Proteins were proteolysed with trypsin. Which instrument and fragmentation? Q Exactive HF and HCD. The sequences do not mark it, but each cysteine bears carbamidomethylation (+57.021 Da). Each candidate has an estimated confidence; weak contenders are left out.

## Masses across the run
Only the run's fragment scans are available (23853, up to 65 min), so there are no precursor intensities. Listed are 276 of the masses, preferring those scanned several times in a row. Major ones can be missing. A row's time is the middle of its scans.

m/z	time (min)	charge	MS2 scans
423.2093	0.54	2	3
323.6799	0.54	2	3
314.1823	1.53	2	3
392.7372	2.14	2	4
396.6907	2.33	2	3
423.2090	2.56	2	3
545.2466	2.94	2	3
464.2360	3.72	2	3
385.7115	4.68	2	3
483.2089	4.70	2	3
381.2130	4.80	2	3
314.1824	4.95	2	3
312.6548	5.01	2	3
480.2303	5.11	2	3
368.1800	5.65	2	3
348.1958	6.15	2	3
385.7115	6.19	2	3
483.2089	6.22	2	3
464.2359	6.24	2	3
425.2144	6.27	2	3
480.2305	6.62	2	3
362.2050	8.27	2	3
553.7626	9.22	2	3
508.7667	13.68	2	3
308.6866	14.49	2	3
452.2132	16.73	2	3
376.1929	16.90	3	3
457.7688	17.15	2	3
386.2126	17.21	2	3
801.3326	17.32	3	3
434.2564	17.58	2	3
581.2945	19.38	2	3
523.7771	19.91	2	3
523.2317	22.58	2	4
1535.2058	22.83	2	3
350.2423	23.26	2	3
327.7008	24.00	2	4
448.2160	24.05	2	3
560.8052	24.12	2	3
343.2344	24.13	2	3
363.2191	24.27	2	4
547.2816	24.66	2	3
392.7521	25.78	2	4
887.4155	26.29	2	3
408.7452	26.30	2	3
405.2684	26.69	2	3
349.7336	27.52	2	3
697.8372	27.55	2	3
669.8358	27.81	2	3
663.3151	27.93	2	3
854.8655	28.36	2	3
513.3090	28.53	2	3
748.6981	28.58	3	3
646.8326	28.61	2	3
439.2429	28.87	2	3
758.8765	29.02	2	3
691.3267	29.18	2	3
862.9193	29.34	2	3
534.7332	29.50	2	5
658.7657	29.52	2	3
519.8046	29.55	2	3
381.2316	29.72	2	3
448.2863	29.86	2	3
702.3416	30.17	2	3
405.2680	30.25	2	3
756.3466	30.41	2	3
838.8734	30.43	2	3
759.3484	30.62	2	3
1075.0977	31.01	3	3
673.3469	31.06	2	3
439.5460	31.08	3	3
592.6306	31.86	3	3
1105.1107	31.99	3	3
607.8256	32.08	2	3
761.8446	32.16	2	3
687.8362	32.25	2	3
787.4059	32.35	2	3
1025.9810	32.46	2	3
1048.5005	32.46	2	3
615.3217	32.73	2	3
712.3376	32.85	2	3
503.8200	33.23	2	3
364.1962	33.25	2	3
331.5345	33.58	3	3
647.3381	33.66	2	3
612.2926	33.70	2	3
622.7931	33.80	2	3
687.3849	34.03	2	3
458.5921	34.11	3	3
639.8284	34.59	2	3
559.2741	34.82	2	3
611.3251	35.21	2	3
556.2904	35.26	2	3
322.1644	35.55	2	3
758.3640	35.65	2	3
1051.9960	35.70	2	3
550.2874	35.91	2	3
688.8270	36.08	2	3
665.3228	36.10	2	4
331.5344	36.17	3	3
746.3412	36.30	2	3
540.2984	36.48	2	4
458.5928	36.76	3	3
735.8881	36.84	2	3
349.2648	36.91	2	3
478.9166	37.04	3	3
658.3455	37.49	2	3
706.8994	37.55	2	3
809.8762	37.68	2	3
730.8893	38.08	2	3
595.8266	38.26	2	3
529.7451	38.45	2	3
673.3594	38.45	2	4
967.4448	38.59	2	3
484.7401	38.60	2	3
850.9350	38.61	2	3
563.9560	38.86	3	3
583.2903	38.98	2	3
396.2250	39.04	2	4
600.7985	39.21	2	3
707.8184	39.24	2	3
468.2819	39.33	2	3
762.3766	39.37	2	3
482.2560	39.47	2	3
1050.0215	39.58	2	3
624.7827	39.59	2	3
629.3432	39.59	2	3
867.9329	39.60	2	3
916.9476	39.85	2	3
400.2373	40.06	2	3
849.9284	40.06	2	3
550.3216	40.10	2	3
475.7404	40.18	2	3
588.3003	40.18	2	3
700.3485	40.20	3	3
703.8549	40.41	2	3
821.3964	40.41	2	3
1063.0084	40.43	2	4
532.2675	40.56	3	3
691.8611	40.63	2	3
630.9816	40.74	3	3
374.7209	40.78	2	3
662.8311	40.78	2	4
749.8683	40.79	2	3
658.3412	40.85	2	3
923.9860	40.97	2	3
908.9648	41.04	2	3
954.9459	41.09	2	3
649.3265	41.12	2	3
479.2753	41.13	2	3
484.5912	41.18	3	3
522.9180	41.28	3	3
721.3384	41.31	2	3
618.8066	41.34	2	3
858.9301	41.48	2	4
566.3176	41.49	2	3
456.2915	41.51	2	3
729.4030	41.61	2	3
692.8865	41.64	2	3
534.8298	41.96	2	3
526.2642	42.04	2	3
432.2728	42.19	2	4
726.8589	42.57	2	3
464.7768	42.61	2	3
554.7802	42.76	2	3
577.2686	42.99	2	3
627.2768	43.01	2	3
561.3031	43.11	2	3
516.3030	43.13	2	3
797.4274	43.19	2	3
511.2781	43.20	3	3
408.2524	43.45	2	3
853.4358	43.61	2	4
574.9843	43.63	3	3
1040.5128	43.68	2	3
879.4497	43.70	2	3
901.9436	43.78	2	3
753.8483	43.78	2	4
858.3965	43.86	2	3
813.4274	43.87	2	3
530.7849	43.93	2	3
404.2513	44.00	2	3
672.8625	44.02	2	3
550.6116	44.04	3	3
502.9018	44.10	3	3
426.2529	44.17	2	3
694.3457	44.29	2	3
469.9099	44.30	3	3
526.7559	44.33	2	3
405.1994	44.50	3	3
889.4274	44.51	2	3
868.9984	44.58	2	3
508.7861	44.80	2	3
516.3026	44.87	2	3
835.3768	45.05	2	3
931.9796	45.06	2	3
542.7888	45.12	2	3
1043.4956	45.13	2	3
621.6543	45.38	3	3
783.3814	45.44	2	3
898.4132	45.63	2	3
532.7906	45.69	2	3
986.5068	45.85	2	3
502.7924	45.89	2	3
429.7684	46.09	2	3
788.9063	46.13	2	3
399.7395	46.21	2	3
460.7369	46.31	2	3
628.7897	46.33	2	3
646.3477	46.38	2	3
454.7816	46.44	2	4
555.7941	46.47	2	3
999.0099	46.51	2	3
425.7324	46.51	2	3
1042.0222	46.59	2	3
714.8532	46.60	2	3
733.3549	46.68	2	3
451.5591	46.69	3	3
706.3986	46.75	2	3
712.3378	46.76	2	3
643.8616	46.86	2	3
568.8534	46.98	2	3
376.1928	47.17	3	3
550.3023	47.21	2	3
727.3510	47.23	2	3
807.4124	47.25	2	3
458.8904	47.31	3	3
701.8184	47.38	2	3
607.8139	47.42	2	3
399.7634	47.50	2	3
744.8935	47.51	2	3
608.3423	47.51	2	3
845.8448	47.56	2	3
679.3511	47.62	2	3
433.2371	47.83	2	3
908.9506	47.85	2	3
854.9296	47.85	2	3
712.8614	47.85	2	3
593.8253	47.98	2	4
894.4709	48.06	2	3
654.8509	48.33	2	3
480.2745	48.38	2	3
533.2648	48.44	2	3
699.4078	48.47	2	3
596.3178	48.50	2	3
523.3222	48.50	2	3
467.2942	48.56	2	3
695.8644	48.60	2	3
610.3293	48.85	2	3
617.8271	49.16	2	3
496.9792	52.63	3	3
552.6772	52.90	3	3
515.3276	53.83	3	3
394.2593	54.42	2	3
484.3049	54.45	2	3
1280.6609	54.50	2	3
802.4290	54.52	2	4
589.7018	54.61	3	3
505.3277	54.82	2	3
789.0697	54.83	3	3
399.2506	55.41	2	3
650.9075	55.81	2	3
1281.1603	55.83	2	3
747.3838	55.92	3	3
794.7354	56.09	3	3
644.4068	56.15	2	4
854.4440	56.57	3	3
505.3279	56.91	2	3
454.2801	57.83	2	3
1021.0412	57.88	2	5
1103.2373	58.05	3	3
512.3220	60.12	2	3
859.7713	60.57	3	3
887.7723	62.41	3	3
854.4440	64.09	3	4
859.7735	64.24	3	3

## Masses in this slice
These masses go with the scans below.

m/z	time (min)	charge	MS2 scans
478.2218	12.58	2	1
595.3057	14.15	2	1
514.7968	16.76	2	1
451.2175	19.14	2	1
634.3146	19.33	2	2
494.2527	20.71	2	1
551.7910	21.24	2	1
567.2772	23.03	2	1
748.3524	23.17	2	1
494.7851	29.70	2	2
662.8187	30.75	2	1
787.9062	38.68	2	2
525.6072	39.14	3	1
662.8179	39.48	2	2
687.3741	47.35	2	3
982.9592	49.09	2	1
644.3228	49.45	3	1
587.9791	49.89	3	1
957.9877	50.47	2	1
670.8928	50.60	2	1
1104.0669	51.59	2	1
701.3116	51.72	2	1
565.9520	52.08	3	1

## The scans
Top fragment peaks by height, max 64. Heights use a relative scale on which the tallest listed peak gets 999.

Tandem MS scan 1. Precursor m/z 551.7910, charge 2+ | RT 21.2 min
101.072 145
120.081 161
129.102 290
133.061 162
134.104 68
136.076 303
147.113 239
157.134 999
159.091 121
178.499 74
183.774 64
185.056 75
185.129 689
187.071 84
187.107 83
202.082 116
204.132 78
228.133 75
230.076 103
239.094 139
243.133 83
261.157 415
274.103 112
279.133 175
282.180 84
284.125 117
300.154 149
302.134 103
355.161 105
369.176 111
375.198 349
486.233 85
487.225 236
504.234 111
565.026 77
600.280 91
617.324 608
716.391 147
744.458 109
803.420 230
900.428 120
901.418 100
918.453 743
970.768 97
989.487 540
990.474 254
Fragment annotation: 147.113 [y1 +K]; 204.132 [y2 +G]; 261.157 [y3 +G]; 375.198 [y4 +N]; 504.234 [y5 +E]; 617.324 [y6 +L]; 716.391 [y7 +V]; 803.420 [y8 +S]; 918.453 [y9 +D]; 989.487 [y10 +A]; 185.129 [b2 +IA]; 300.154 [b3 +D]; 129.102 [y1-H2O]; 187.107 [y2-NH3]; 486.233 [y5-H2O]; 900.428 [y9-H2O]; 901.418 [y9-NH3]; 369.176 [b4-H2O]; 157.134 [a2]; 187.071 [internal AD]; 243.133 [internal LE]; 274.103 [internal ADS]; 284.125 [internal DSV-H2O]; 302.134 [internal DSV]
Plausible peptides:
1. IADSVLENGGK, probability 0.99

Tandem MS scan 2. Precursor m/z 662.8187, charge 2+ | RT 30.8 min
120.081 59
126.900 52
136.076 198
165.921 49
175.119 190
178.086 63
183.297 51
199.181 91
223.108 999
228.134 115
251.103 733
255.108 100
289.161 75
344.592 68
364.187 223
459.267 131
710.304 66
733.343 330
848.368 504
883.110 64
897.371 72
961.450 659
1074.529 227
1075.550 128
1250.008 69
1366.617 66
Fragment annotation: 175.119 [y1 +R]; 289.161 [y2 +N]; 459.267 [y4 +GI]; 733.343 [y6 +NC]; 848.368 [y7 +D]; 961.450 [y8 +L]; 1074.529 [y9 +I]; 251.103 [b2 +SY]; 364.187 [b3 +I]; 223.108 [a2]; 228.134 [internal IN]; 136.076 [Imm-Y]
Plausible peptides:
1. SYILDNCGINR, probability 0.99

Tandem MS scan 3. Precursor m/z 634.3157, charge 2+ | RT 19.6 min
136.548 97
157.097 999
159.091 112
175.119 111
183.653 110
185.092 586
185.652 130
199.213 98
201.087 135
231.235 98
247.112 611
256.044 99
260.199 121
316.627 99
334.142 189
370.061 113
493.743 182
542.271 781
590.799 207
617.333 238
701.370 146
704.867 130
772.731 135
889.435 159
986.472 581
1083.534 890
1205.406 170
Fragment annotation: 175.119 [y1 +R]; 701.370 [y6]; 889.435 [y8 +GM]; 986.472 [y9 +P]; 493.743 [y9^2]; 1083.534 [y10 +P]; 542.271 [y10^2]; 590.799 [y11^2 +P]; 185.092 [b2 +SP]; 157.097 [a2]
Plausible peptides:
1. SPPPGMGLNQNR, probability 0.90

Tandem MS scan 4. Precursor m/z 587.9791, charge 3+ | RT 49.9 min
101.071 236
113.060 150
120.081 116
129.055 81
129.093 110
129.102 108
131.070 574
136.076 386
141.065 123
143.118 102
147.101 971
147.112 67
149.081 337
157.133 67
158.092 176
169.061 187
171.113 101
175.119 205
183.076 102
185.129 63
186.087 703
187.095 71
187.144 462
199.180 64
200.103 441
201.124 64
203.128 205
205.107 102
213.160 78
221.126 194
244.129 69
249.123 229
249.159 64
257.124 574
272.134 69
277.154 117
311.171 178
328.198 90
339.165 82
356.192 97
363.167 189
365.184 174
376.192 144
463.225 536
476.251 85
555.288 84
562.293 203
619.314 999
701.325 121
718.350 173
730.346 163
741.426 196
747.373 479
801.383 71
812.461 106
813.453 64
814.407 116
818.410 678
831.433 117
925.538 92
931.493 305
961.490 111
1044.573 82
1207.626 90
Fragment annotation: 175.119 [y1 +R]; 376.192 [y3 +SN]; 463.225 [y4 +S]; 562.293 [y5 +V]; 619.314 [y6 +G]; 747.373 [y7 +Q]; 818.410 [y8 +A]; 931.493 [y9 +I]; 1044.573 [y10 +L]; 186.087 [b2 +AN]; 257.124 [b3 +A]; 356.192 [b4 +V]; 555.288 [b6 +AQ]; 718.350 [b7 +Y]; 831.433 [b8 +L]; 272.134 [y2-NH3]; 730.346 [y7-NH3]; 365.184 [y7-H2O^2]; 801.383 [y8-NH3]; 169.061 [b2-NH3]; 339.165 [b4-NH3]; 701.325 [b7-NH3]; 814.407 [b8-NH3]; 158.092 [a2]; 328.198 [a4]; 143.118 [internal AV-CO]; 157.133 [internal IA-CO]; 171.113 [internal AV]; 185.129 [internal IA]; 200.103 [internal AQ]; 244.129 [internal GVS]; 249.159 [internal YL-CO]; 277.154 [internal YL]; 363.167 [internal AQY]; 476.251 [internal AQYL]; 101.071 [Imm-Q]; 136.076 [Imm-Y]
Plausible peptides:
1. ANAVAQYLIAQGVSSNR, probability 0.99

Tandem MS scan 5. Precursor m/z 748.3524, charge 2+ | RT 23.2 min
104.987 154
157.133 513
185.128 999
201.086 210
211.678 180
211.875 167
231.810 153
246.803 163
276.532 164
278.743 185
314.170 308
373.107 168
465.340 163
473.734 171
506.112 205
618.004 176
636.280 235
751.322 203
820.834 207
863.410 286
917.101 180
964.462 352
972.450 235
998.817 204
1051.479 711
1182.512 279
Fragment annotation: 636.280 [y6]; 863.410 [y8 +LN]; 964.462 [y9 +T]; 1051.479 [y10 +S]; 1182.512 [y11 +M]; 185.128 [b2 +IA]; 314.170 [b3 +E]; 473.734 [y9-H2O^2]; 157.133 [a2]; 201.086 [internal AE]
Plausible peptides:
1. IAEMSTLNSDEGTK, probability 0.90

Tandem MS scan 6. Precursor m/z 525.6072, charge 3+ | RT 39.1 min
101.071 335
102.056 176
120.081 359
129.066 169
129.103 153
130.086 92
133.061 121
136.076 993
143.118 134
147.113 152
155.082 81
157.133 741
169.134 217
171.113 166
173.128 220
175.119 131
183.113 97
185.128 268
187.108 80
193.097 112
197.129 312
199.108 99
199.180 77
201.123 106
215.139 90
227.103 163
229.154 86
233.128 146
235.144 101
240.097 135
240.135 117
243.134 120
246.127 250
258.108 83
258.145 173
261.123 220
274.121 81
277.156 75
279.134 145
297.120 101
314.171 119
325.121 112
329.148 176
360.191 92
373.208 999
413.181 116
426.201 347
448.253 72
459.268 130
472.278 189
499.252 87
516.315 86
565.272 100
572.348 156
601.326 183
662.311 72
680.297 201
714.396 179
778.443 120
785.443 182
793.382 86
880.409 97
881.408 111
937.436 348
Fragment annotation: 147.113 [y1 +K]; 373.208 [y3 +PE]; 187.108 [y3^2]; 472.278 [y4 +V]; 601.326 [y5 +E]; 714.396 [y6 +L]; 785.443 [y7 +A]; 185.128 [b2 +AI]; 314.171 [b3 +E]; 499.252 [b5 +QG]; 662.311 [b6 +Y]; 129.103 [y1-H2O]; 130.086 [y1-NH3]; 258.145 [y2-H2O]; 448.253 [y8-H2O^2]; 157.133 [a2]; 101.071 [Imm-Q]; 102.056 [Imm-E]; 136.076 [Imm-Y]
Plausible peptides:
1. AIEQGYQALEVPEK, probability 0.99

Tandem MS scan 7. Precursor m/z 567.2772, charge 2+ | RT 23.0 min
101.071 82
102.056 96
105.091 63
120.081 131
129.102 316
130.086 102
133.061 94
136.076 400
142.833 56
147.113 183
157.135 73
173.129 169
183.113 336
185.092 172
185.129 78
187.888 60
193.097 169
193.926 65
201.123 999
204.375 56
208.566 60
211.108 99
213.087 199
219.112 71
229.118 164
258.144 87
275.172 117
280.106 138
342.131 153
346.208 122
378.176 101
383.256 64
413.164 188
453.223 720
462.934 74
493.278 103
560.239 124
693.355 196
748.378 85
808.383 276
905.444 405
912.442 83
Fragment annotation: 147.113 [y1 +K]; 275.172 [y2 +Q]; 346.208 [y3 +A]; 493.278 [y4 +F]; 693.355 [y6 +EA]; 808.383 [y7 +D]; 905.444 [y8 +P]; 453.223 [y8^2]; 229.118 [b2 +EV]; 129.102 [y1-H2O]; 130.086 [y1-NH3]; 258.144 [y2-NH3]; 211.108 [b2-H2O]; 102.056 [a1]; 201.123 [a2]; 185.092 [internal PD-CO]; 213.087 [internal PD]; 219.112 [internal AF]; 342.131 [internal PDE]; 413.164 [internal PDEA]; 560.239 [internal PDEAF]; 101.071 [Imm-Q]; 120.081 [Imm-F]
Plausible peptides:
1. EVPDEAFAQK, probability 0.99

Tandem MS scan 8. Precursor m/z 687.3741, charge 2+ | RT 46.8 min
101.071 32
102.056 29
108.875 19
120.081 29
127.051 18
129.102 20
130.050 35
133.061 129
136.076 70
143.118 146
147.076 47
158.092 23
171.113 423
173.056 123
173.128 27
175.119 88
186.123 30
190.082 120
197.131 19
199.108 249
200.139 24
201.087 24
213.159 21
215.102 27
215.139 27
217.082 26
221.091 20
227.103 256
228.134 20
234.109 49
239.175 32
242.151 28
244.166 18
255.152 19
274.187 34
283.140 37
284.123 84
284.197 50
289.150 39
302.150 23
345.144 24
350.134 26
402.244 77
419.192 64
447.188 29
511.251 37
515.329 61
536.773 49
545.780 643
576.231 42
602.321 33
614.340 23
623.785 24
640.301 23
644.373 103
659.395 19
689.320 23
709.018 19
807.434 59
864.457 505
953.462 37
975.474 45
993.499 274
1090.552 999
Fragment annotation: 175.119 [y1 +R]; 274.187 [y2 +V]; 402.244 [y3 +Q]; 515.329 [y4 +I]; 644.373 [y5 +E]; 807.434 [y6 +Y]; 864.457 [y7 +G]; 993.499 [y8 +E]; 1090.552 [y9 +P]; 545.780 [y9^2]; 602.321 [y10^2 +I]; 171.113 [b2 +VA]; 284.197 [b3 +I]; 158.092 [y1-NH3]; 536.773 [y9-H2O^2]; 143.118 [a2]; 199.108 [internal PE-CO]; 200.139 [internal QV-CO]; 221.091 [internal GY]; 227.103 [internal PE]; 228.134 [internal QV]; 242.151 [internal IQ]; 284.123 [internal PEG]; 350.134 [internal EGY]; 447.188 [internal PEGY]; 576.231 [internal PEGYE]; 101.071 [Imm-Q]; 102.056 [Imm-E]; 136.076 [Imm-Y]
Plausible peptides:
1. VAIPEGYEIQVR, probability 0.99

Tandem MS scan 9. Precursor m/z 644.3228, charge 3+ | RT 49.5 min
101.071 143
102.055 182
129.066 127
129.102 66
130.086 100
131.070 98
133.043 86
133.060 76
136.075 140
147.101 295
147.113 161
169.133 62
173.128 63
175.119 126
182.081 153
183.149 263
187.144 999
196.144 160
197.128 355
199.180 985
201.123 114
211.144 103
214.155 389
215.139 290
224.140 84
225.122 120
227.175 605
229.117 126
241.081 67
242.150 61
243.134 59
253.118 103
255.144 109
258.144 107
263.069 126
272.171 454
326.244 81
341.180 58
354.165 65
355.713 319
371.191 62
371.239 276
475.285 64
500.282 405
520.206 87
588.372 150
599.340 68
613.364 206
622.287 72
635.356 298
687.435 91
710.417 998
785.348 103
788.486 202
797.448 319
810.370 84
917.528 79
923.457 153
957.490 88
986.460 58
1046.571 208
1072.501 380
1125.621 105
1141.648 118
Fragment annotation: 175.119 [y1 +R]; 272.171 [y2 +P]; 371.239 [y3 +V]; 500.282 [y4 +E]; 613.364 [y5 +I]; 710.417 [y6 +P]; 355.713 [y6^2]; 797.448 [y7 +S]; 1072.501 [y9 +DC]; 227.175 [b2 +LI]; 326.244 [b3 +V]; 599.340 [b6 +ESG]; 255.144 [y2-NH3]; 199.180 [a2]; 169.133 [internal VP-CO]; 183.149 [internal PI-CO]; 197.128 [internal VP]; 201.123 [internal VE-CO]; 211.144 [internal PI]; 215.139 [internal IE-CO]; 225.122 [internal IE-H2O]; 229.117 [internal VE]; 243.134 [internal IE]; 258.144 [internal SGL]; 263.069 [internal M(ox)D]; 102.055 [Imm-E]; 133.043 [Imm-C(cam)]
Plausible peptides:
1. LIVESGLM(ox)DCSPIEVPR, probability 0.99
Likely also present: QIEETVLNTIK, 2+, precursor 644.36. Ions: 147.113 [y1]; 242.150 [b2]; 371.191 [b3]; 475.285 [y4]; 588.372 [y5]; 687.435 [y6]; 788.486 [y7]; 917.528 [y8]; 1046.571 [y9]

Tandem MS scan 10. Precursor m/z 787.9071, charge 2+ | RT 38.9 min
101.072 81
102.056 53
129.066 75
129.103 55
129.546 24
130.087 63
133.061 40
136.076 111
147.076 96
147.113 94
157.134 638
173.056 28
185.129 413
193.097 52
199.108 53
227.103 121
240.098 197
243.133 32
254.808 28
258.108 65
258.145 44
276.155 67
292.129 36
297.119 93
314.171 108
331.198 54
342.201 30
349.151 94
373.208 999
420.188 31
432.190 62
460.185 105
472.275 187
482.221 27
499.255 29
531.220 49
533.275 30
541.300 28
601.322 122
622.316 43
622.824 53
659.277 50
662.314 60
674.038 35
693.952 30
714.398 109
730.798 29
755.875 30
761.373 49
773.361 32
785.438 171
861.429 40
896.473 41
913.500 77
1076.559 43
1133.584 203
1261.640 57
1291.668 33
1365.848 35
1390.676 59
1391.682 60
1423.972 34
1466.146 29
The same neutral mass as scan 6, in a different charge state and at about the same time. The peaks in common include that scan's b5, b6, y1, y3, y4, y5, y6 and y7.
Fragment annotation: 147.113 [y1 +K]; 276.155 [y2 +E]; 373.208 [y3 +P]; 472.275 [y4 +V]; 601.322 [y5 +E]; 714.398 [y6 +L]; 785.438 [y7 +A]; 913.500 [y8 +Q]; 1076.559 [y9 +Y]; 1133.584 [y10 +G]; 1261.640 [y11 +Q]; 1390.676 [y12 +E]; 185.129 [b2 +AI]; 314.171 [b3 +E]; 499.255 [b5 +QG]; 662.314 [b6 +Y]; 129.103 [y1-H2O]; 130.087 [y1-NH3]; 258.145 [y2-H2O]; 896.473 [y8-NH3]; 622.316 [y11-H2O^2]; 482.221 [b5-NH3]; 157.134 [a2]; 199.108 [internal PE-CO]; 227.103 [internal PE]; 240.098 [internal EQ-H2O]; 243.133 [internal IE]; 258.108 [internal EQ]; 292.129 [internal YQ]; 342.201 [internal LEV]; 349.151 [internal QGY]; 420.188 [internal GYQA]; 101.072 [Imm-Q]; 102.056 [Imm-E]; 136.076 [Imm-Y]; 1391.682 [y12 13C]
Plausible peptides:
1. AIEQGYQALEVPEK, probability 0.99

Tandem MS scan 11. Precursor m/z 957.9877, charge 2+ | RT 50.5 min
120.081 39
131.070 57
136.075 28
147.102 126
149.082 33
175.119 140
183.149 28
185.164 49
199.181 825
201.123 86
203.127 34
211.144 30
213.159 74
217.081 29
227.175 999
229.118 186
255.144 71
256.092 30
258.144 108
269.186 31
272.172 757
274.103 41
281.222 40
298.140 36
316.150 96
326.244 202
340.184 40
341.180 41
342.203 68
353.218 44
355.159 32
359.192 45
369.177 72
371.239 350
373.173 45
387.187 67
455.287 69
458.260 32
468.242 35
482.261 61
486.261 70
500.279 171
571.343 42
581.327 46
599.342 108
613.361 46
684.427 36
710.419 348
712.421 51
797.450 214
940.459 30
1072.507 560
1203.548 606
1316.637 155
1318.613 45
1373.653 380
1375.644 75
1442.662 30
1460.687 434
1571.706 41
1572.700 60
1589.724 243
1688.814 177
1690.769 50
Relative to scan 9, the neutral mass is about 15.99 Da lighter. Recurring here: scan 9's y1, y2, y3, y4, y5, y6, y7 and y9.
Fragment annotation: 175.119 [y1 +R]; 272.172 [y2 +P]; 371.239 [y3 +V]; 500.279 [y4 +E]; 613.361 [y5 +I]; 710.419 [y6 +P]; 797.450 [y7 +S]; 1072.507 [y9 +DC]; 1203.548 [y10 +M]; 1316.637 [y11 +L]; 1373.653 [y12 +G]; 1460.687 [y13 +S]; 1589.724 [y14 +E]; 227.175 [b2 +LI]; 326.244 [b3 +V]; 455.287 [b4 +E]; 599.342 [b6 +SG]; 712.421 [b7 +L]; 255.144 [y2-NH3]; 940.459 [y8-NH3]; 1442.662 [y13-H2O]; 1571.706 [y14-H2O]; 1572.700 [y14-NH3]; 581.327 [b6-H2O]; 199.181 [a2]; 571.343 [a6]; 684.427 [a7]; 183.149 [internal PI-CO]; 185.164 [internal IV-CO]; 201.123 [internal VE-CO]; 211.144 [internal PI]; 213.159 [internal IV]; 217.081 [internal ES]; 229.118 [internal VE]; 256.092 [internal ESG-H2O]; 258.144 [internal SGL]; 274.103 [internal ESG]; 298.140 [internal VES-H2O]; 316.150 [internal VES]; 340.184 [internal PIE]; 342.203 [internal IVE]; 373.173 [internal VESG]; 387.187 [internal ESGL]
Plausible peptides:
1. LIVESGLMDCSPIEVPR, probability 0.99

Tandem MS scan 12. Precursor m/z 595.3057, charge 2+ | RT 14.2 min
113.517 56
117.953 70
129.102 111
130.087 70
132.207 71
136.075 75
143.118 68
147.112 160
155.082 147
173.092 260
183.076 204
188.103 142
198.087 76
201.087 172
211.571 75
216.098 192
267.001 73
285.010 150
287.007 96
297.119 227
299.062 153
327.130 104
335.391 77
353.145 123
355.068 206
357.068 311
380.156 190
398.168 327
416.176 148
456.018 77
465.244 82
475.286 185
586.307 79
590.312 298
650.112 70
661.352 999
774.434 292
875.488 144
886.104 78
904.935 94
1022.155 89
Fragment annotation: 147.112 [y1 +K]; 475.286 [y5]; 590.312 [y6 +D]; 661.352 [y7 +A]; 774.434 [y8 +I]; 875.488 [y9 +T]; 201.087 [b2 +EA]; 416.176 [b4 +NT]; 129.102 [y1-H2O]; 130.087 [y1-NH3]; 183.076 [b2-H2O]; 297.119 [b3-H2O]; 398.168 [b4-H2O]; 173.092 [a2]; 188.103 [internal NT-CO]; 198.087 [internal NT-H2O]; 216.098 [internal NT]
Plausible peptides:
1. EANTIADGTAVK, probability 0.99

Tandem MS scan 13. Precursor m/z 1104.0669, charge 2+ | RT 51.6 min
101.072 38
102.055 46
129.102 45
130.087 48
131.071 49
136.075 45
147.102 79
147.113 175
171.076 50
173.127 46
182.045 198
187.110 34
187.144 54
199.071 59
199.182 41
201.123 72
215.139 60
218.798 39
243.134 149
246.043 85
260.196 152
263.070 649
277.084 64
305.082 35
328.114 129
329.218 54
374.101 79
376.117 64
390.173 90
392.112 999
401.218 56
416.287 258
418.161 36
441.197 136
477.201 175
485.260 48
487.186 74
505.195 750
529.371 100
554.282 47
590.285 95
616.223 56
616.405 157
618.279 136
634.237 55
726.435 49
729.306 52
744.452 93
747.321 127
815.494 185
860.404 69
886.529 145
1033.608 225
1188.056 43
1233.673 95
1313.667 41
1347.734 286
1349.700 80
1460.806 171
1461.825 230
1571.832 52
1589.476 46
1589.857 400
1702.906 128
Fragment annotation: 147.113 [y1 +K]; 260.196 [y2 +I]; 416.287 [y4 +GV]; 529.371 [y5 +L]; 616.405 [y6 +S]; 744.452 [y7 +Q]; 815.494 [y8 +A]; 886.529 [y9 +A]; 1033.608 [y10 +F]; 1233.673 [y12 +EA]; 1347.734 [y13 +N]; 1460.806 [y14 +L]; 1589.857 [y15 +E]; 1702.906 [y16 +I]; 263.070 [b2 +DM(ox)]; 392.112 [b3 +E]; 505.195 [b4 +L]; 618.279 [b5 +I]; 747.321 [b6 +E]; 860.404 [b7 +L]; 129.102 [y1-H2O]; 130.087 [y1-NH3]; 1571.832 [y15-H2O]; 199.071 [b2-CH4SO]; 328.114 [b3-CH4SO]; 374.101 [b3-H2O]; 441.197 [b4-CH4SO]; 487.186 [b4-H2O]; 554.282 [b5-CH4SO]; 729.306 [b6-H2O]; 477.201 [a4]; 590.285 [a5]; 173.127 [internal SL-CO]; 201.123 [internal SL]; 215.139 [internal EL-CO]; 243.134 [internal EL]; 277.084 [internal M(ox)E]; 485.260 [internal ELIE]; 101.072 [Imm-Q]; 102.055 [Imm-E]
Plausible peptides:
1. DM(ox)ELIELNEAFAAQSLGVIK, probability 0.99

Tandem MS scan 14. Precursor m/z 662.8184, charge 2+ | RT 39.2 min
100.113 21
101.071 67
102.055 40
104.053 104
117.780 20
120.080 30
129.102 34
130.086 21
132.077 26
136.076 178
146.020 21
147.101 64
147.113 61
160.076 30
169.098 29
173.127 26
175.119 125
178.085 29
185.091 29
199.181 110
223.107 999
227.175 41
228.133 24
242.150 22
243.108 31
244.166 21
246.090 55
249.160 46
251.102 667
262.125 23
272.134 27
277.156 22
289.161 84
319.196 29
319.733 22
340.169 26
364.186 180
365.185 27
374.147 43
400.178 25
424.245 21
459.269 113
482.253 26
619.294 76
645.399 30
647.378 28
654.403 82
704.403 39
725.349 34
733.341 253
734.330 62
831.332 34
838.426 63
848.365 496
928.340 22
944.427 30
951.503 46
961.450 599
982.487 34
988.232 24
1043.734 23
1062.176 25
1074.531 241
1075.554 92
Same precursor as scan 2, but 8 min later. The peaks in common include scan 2's b3, y1, y2, y4, y6, y7, y8 and y9.
Fragment annotation: 175.119 [y1 +R]; 289.161 [y2 +N]; 459.269 [y4 +GI]; 619.294 [y5 +C]; 733.341 [y6 +N]; 848.365 [y7 +D]; 961.450 [y8 +L]; 1074.531 [y9 +I]; 251.102 [b2 +SY]; 364.186 [b3 +I]; 272.134 [y2-NH3]; 831.332 [y7-NH3]; 944.427 [y8-NH3]; 223.107 [a2]; 199.181 [internal IL-CO]; 227.175 [internal IL]; 228.133 [internal IN]; 249.160 [internal YI-CO]; 277.156 [internal YI]; 136.076 [Imm-Y]
Plausible peptides:
1. SYILDNCGINR, probability 0.99

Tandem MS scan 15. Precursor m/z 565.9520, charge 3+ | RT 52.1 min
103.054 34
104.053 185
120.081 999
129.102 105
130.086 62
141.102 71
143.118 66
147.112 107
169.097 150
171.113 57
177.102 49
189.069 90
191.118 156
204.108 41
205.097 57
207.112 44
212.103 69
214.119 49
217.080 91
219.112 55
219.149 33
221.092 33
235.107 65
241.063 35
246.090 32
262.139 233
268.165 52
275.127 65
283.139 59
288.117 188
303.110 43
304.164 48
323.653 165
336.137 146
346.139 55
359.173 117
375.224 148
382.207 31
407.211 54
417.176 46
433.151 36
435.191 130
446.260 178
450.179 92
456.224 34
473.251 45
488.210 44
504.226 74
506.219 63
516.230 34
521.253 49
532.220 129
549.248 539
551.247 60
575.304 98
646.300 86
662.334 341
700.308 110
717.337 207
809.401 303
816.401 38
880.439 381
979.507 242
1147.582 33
Fragment annotation: 147.112 [y1 +K]; 262.139 [y2 +D]; 375.224 [y3 +L]; 446.260 [y4 +A]; 575.304 [y5 +E]; 662.334 [y6 +S]; 809.401 [y7 +F]; 880.439 [y8 +A]; 979.507 [y9 +V]; 189.069 [b2 +MG]; 336.137 [b3 +F]; 549.248 [b5 +VN]; 646.300 [b6 +P]; 717.337 [b7 +A]; 816.401 [b8 +V]; 129.102 [y1-H2O]; 130.086 [y1-NH3]; 532.220 [b5-NH3]; 700.308 [b7-NH3]; 521.253 [a5]; 141.102 [internal PA-CO]; 143.118 [internal AV-CO]; 169.097 [internal PA]; 171.113 [internal AV]; 177.102 [internal GF-CO]; 191.118 [internal AF-CO]; 205.097 [internal GF]; 207.112 [internal FS-CO]; 212.103 [internal NP]; 214.119 [internal VN]; 217.080 [internal SE]; 219.112 [internal AF]; 235.107 [internal FS]; 268.165 [internal PAV]; 283.139 [internal NPA]; 288.117 [internal SEA]; 304.164 [internal GFV]; 382.207 [internal VNPA]; 104.053 [Imm-M]; 120.081 [Imm-F]
Plausible peptides:
1. MGFVNPAVAFSEALDK, probability 0.98

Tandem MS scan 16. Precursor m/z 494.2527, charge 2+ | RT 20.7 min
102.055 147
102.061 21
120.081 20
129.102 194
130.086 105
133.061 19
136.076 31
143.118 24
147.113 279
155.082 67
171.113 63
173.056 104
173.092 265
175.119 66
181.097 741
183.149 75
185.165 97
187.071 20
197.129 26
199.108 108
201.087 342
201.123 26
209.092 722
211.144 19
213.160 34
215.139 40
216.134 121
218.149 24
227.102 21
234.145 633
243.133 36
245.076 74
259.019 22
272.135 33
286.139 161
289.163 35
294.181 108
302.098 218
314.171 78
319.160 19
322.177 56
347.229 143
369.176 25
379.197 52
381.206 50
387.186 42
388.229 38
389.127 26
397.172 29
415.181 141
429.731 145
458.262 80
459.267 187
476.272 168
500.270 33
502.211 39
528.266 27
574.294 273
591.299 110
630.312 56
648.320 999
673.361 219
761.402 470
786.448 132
Fragment annotation: 147.113 [y1 +K]; 234.145 [y2 +S]; 347.229 [y3 +I]; 476.272 [y4 +E]; 591.299 [y5 +D]; 648.320 [y6 +G]; 761.402 [y7 +L]; 381.206 [y7^2]; 429.731 [y8^2 +P]; 227.102 [b2 +EP]; 129.102 [y1-H2O]; 130.086 [y1-NH3]; 216.134 [y2-H2O]; 458.262 [y4-H2O]; 630.312 [y6-H2O]; 209.092 [b2-H2O]; 322.177 [b3-H2O]; 379.197 [b4-H2O]; 102.055 [a1]; 199.108 [a2]; 143.118 [internal LG-CO]; 171.113 [internal LG]; 173.056 [internal GD]; 183.149 [internal PL-CO]; 201.123 [internal IS]; 211.144 [internal PL]; 215.139 [internal EI-CO]; 243.133 [internal EI]; 245.076 [internal DE]; 286.139 [internal LGD]; 302.098 [internal GDE]; 415.181 [internal LGDE]
Plausible peptides:
1. EPLGDEISK, probability 0.99

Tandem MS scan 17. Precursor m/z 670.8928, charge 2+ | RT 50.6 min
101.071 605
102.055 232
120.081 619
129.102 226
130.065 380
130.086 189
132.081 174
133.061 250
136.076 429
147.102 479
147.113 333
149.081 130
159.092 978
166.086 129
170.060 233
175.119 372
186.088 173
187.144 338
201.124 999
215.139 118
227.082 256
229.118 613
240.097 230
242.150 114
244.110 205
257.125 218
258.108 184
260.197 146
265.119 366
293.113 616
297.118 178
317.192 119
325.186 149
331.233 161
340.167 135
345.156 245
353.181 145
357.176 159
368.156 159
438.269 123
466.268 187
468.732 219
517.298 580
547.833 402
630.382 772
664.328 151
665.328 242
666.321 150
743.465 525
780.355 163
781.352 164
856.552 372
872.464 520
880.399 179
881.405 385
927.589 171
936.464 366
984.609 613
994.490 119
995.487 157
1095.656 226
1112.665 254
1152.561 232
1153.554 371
Fragment annotation: 147.113 [y1 +K]; 260.197 [y2 +L]; 331.233 [y3 +A]; 517.298 [y5 +GE]; 630.382 [y6 +L]; 743.465 [y7 +I]; 856.552 [y8 +L]; 927.589 [y9 +A]; 984.609 [y10 +G]; 1112.665 [y11 +Q]; 229.118 [b2 +VE]; 357.176 [b3 +Q]; 129.102 [y1-H2O]; 130.086 [y1-NH3]; 547.833 [y11-H2O^2]; 201.124 [a2]; 240.097 [internal GEA-H2O]; 242.150 [internal GAL]; 257.125 [internal QGA]; 258.108 [internal GEA]; 101.071 [Imm-Q]; 102.055 [Imm-E]
Plausible peptides:
1. VEQGALILGEALK, probability 0.99

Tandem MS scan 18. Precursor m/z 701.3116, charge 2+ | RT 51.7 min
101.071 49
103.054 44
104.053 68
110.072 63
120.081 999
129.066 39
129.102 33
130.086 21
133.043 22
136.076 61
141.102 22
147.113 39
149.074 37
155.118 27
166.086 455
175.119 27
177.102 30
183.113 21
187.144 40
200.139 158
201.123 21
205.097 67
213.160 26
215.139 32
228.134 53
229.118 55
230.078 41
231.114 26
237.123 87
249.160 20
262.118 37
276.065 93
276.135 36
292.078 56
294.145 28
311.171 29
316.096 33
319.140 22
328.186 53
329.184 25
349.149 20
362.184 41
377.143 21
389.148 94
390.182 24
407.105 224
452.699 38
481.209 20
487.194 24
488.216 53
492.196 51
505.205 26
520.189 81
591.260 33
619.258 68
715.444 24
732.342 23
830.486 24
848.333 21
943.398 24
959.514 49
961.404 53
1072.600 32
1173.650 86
Fragment annotation: 166.086 [y1 +F]; 237.123 [y2 +A]; 294.145 [y3 +G]; 292.078 [b2 +MC]; 407.105 [b3 +D]; 520.189 [b4 +L]; 619.258 [b5 +V]; 732.342 [b6 +L]; 961.404 [b9 +DGG]; 276.135 [y3-H2O]; 943.398 [b9-H2O]; 492.196 [a4]; 591.260 [a5]; 101.071 [internal GA-CO]; 129.066 [internal GA]; 177.102 [internal GF-CO]; 201.123 [internal DL-CO]; 205.097 [internal GF]; 213.160 [internal LV]; 229.118 [internal DL]; 230.078 [internal DGG]; 262.118 [internal GGF]; 276.065 [internal CD]; 319.140 [internal GGFG]; 328.186 [internal DLV]; 377.143 [internal DGGF]; 389.148 [internal CDL]; 488.216 [internal CDLV]; 104.053 [Imm-M]; 120.081 [Imm-F]; 133.043 [Imm-C(cam)]
Plausible peptides:
1. MCDLVLDGGFGAF, probability 0.99

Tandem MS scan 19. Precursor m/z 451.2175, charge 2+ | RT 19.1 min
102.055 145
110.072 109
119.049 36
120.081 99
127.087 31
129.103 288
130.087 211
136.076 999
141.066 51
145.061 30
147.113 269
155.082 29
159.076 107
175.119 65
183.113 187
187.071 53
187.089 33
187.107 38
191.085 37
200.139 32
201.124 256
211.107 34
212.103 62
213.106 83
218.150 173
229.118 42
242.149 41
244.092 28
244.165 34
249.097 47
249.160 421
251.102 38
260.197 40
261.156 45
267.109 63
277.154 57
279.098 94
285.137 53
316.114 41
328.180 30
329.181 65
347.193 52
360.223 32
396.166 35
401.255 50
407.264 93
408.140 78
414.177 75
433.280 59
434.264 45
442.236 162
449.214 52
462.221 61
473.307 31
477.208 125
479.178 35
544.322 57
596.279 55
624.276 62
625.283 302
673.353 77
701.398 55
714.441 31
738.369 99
Fragment annotation: 147.113 [y1 +K]; 218.150 [y2 +A]; 347.193 [y3 +E]; 462.221 [y4 +D]; 625.283 [y5 +Y]; 738.369 [y6 +I]; 277.154 [b2 +YI]; 129.103 [y1-H2O]; 130.087 [y1-NH3]; 200.139 [y2-H2O]; 201.124 [y2-NH3]; 329.181 [y3-H2O]; 249.160 [a2]; 251.102 [internal YD-CO]; 279.098 [internal YD]; 316.114 [internal DEA]; 408.140 [internal YDE]; 479.178 [internal YDEA]; 102.055 [Imm-E]; 136.076 [Imm-Y]
Plausible peptides:
1. YIYDEAK, probability 0.99

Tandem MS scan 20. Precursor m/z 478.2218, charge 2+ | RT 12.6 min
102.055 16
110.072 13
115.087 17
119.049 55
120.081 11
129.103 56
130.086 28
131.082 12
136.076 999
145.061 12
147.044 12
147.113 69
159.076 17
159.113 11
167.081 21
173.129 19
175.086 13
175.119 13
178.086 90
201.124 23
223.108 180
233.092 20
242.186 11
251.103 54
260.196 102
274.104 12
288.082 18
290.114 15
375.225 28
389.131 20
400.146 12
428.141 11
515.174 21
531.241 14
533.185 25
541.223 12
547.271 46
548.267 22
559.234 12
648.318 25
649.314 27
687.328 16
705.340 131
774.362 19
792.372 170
Fragment annotation: 147.113 [y1 +K]; 260.196 [y2 +L]; 375.225 [y3 +D]; 547.271 [y5 +GD]; 648.318 [y6 +T]; 705.340 [y7 +G]; 792.372 [y8 +S]; 251.103 [b2 +YS]; 129.103 [y1-H2O]; 130.086 [y1-NH3]; 242.186 [y2-H2O]; 687.328 [y7-H2O]; 774.362 [y8-H2O]; 233.092 [b2-H2O]; 290.114 [b3-H2O]; 223.108 [a2]; 131.082 [internal GT-CO]; 145.061 [internal SG]; 159.076 [internal GT]; 274.104 [internal TGD]; 288.082 [internal GDD]; 389.131 [internal TGDD]; 136.076 [Imm-Y]
Plausible peptides:
1. YSGTGDDLK, probability 0.99

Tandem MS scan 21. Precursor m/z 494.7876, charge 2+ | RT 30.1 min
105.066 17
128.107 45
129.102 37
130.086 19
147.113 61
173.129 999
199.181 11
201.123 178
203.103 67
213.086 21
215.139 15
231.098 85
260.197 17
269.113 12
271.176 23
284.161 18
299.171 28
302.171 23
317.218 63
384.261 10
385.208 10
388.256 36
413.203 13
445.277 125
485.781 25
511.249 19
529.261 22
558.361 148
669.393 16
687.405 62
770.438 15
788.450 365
Fragment annotation: 147.113 [y1 +K]; 260.197 [y2 +L]; 317.218 [y3 +G]; 388.256 [y4 +A]; 445.277 [y5 +G]; 558.361 [y6 +I]; 687.405 [y7 +E]; 788.450 [y8 +T]; 201.123 [b2 +SI]; 302.171 [b3 +T]; 129.102 [y1-H2O]; 130.086 [y1-NH3]; 669.393 [y7-H2O]; 770.438 [y8-H2O]; 284.161 [b3-H2O]; 413.203 [b4-H2O]; 173.129 [a2]; 485.781 [p-H2O^2]; 203.103 [internal TE-CO]; 213.086 [internal TE-H2O]; 215.139 [internal IT]; 231.098 [internal TE]; 299.171 [internal IGAG]
Plausible peptides:
1. SITEIGAGLK, probability 0.99

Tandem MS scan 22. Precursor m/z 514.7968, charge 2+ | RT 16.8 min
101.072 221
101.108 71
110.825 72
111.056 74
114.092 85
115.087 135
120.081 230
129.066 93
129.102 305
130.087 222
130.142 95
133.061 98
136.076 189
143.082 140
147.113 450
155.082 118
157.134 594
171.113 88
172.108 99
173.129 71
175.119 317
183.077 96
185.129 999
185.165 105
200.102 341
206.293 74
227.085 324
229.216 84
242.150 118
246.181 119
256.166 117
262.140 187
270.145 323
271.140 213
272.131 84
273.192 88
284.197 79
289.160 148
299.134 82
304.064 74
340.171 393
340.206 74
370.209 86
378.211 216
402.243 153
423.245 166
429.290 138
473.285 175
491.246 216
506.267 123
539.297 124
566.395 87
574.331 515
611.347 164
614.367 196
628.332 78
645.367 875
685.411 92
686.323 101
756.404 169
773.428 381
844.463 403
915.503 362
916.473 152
Fragment annotation: 175.119 [y1 +R]; 289.160 [y2 +N]; 402.243 [y3 +L]; 473.285 [y4 +A]; 574.331 [y5 +T]; 645.367 [y6 +A]; 773.428 [y7 +Q]; 844.463 [y8 +A]; 915.503 [y9 +A]; 185.129 [b2 +IA]; 256.166 [b3 +A]; 756.404 [y7-NH3]; 378.211 [y7-H2O^2]; 157.134 [a2]; 115.087 [internal AA-CO]; 143.082 [internal AA]; 172.108 [internal AQ-CO]; 200.102 [internal AQ]; 271.140 [internal AAQ]; 101.072 [Imm-Q]
Plausible peptides:
1. IAAQATALNR, probability 0.99

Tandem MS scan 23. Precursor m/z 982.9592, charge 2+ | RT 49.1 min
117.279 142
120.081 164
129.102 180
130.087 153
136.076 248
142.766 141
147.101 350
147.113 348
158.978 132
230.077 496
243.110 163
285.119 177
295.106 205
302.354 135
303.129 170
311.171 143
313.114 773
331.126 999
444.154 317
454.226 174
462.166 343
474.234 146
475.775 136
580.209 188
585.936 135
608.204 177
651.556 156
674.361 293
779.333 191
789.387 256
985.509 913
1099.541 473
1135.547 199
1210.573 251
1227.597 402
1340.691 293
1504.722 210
Fragment annotation: 147.113 [y1 +K]; 674.361 [y5]; 789.387 [y6 +D]; 985.509 [y8 +PV]; 1099.541 [y9 +N]; 1227.597 [y10 +Q]; 1340.691 [y11 +I]; 230.077 [b2 +DN]; 331.126 [b3 +T]; 462.166 [b4 +M]; 129.102 [y1-H2O]; 130.087 [y1-NH3]; 1210.573 [y10-NH3]; 313.114 [b3-H2O]; 444.154 [b4-H2O]; 608.204 [b5-NH3]; 303.129 [a3]; 243.110 [internal QN]; 311.171 [internal NPV]; 136.076 [Imm-Y]
Plausible peptides:
1. DNTMYIQNPVDNQWVK, probability 0.99

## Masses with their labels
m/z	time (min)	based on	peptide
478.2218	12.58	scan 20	YSGTGDDLK
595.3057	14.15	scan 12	EANTIADGTAVK
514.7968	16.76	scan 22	IAAQATALNR
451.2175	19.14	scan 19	YIYDEAK
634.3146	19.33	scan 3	SPPPGMGLNQNR
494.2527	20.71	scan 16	EPLGDEISK
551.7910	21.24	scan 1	IADSVLENGGK
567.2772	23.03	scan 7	EVPDEAFAQK
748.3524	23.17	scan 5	IAEMSTLNSDEGTK
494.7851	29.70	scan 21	SITEIGAGLK
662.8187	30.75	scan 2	SYILDNCGINR
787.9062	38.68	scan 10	AIEQGYQALEVPEK
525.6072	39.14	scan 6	AIEQGYQALEVPEK
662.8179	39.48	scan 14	SYILDNCGINR
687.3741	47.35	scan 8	VAIPEGYEIQVR
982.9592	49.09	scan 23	DNTMYIQNPVDNQWVK
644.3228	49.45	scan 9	LIVESGLM(ox)DCSPIEVPR
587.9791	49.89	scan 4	ANAVAQYLIAQGVSSNR
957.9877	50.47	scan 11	LIVESGLMDCSPIEVPR
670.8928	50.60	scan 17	VEQGALILGEALK
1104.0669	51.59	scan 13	DM(ox)ELIELNEAFAAQSLGVIK
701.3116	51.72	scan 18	MCDLVLDGGFGAF
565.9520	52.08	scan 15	MGFVNPAVAFSEALDK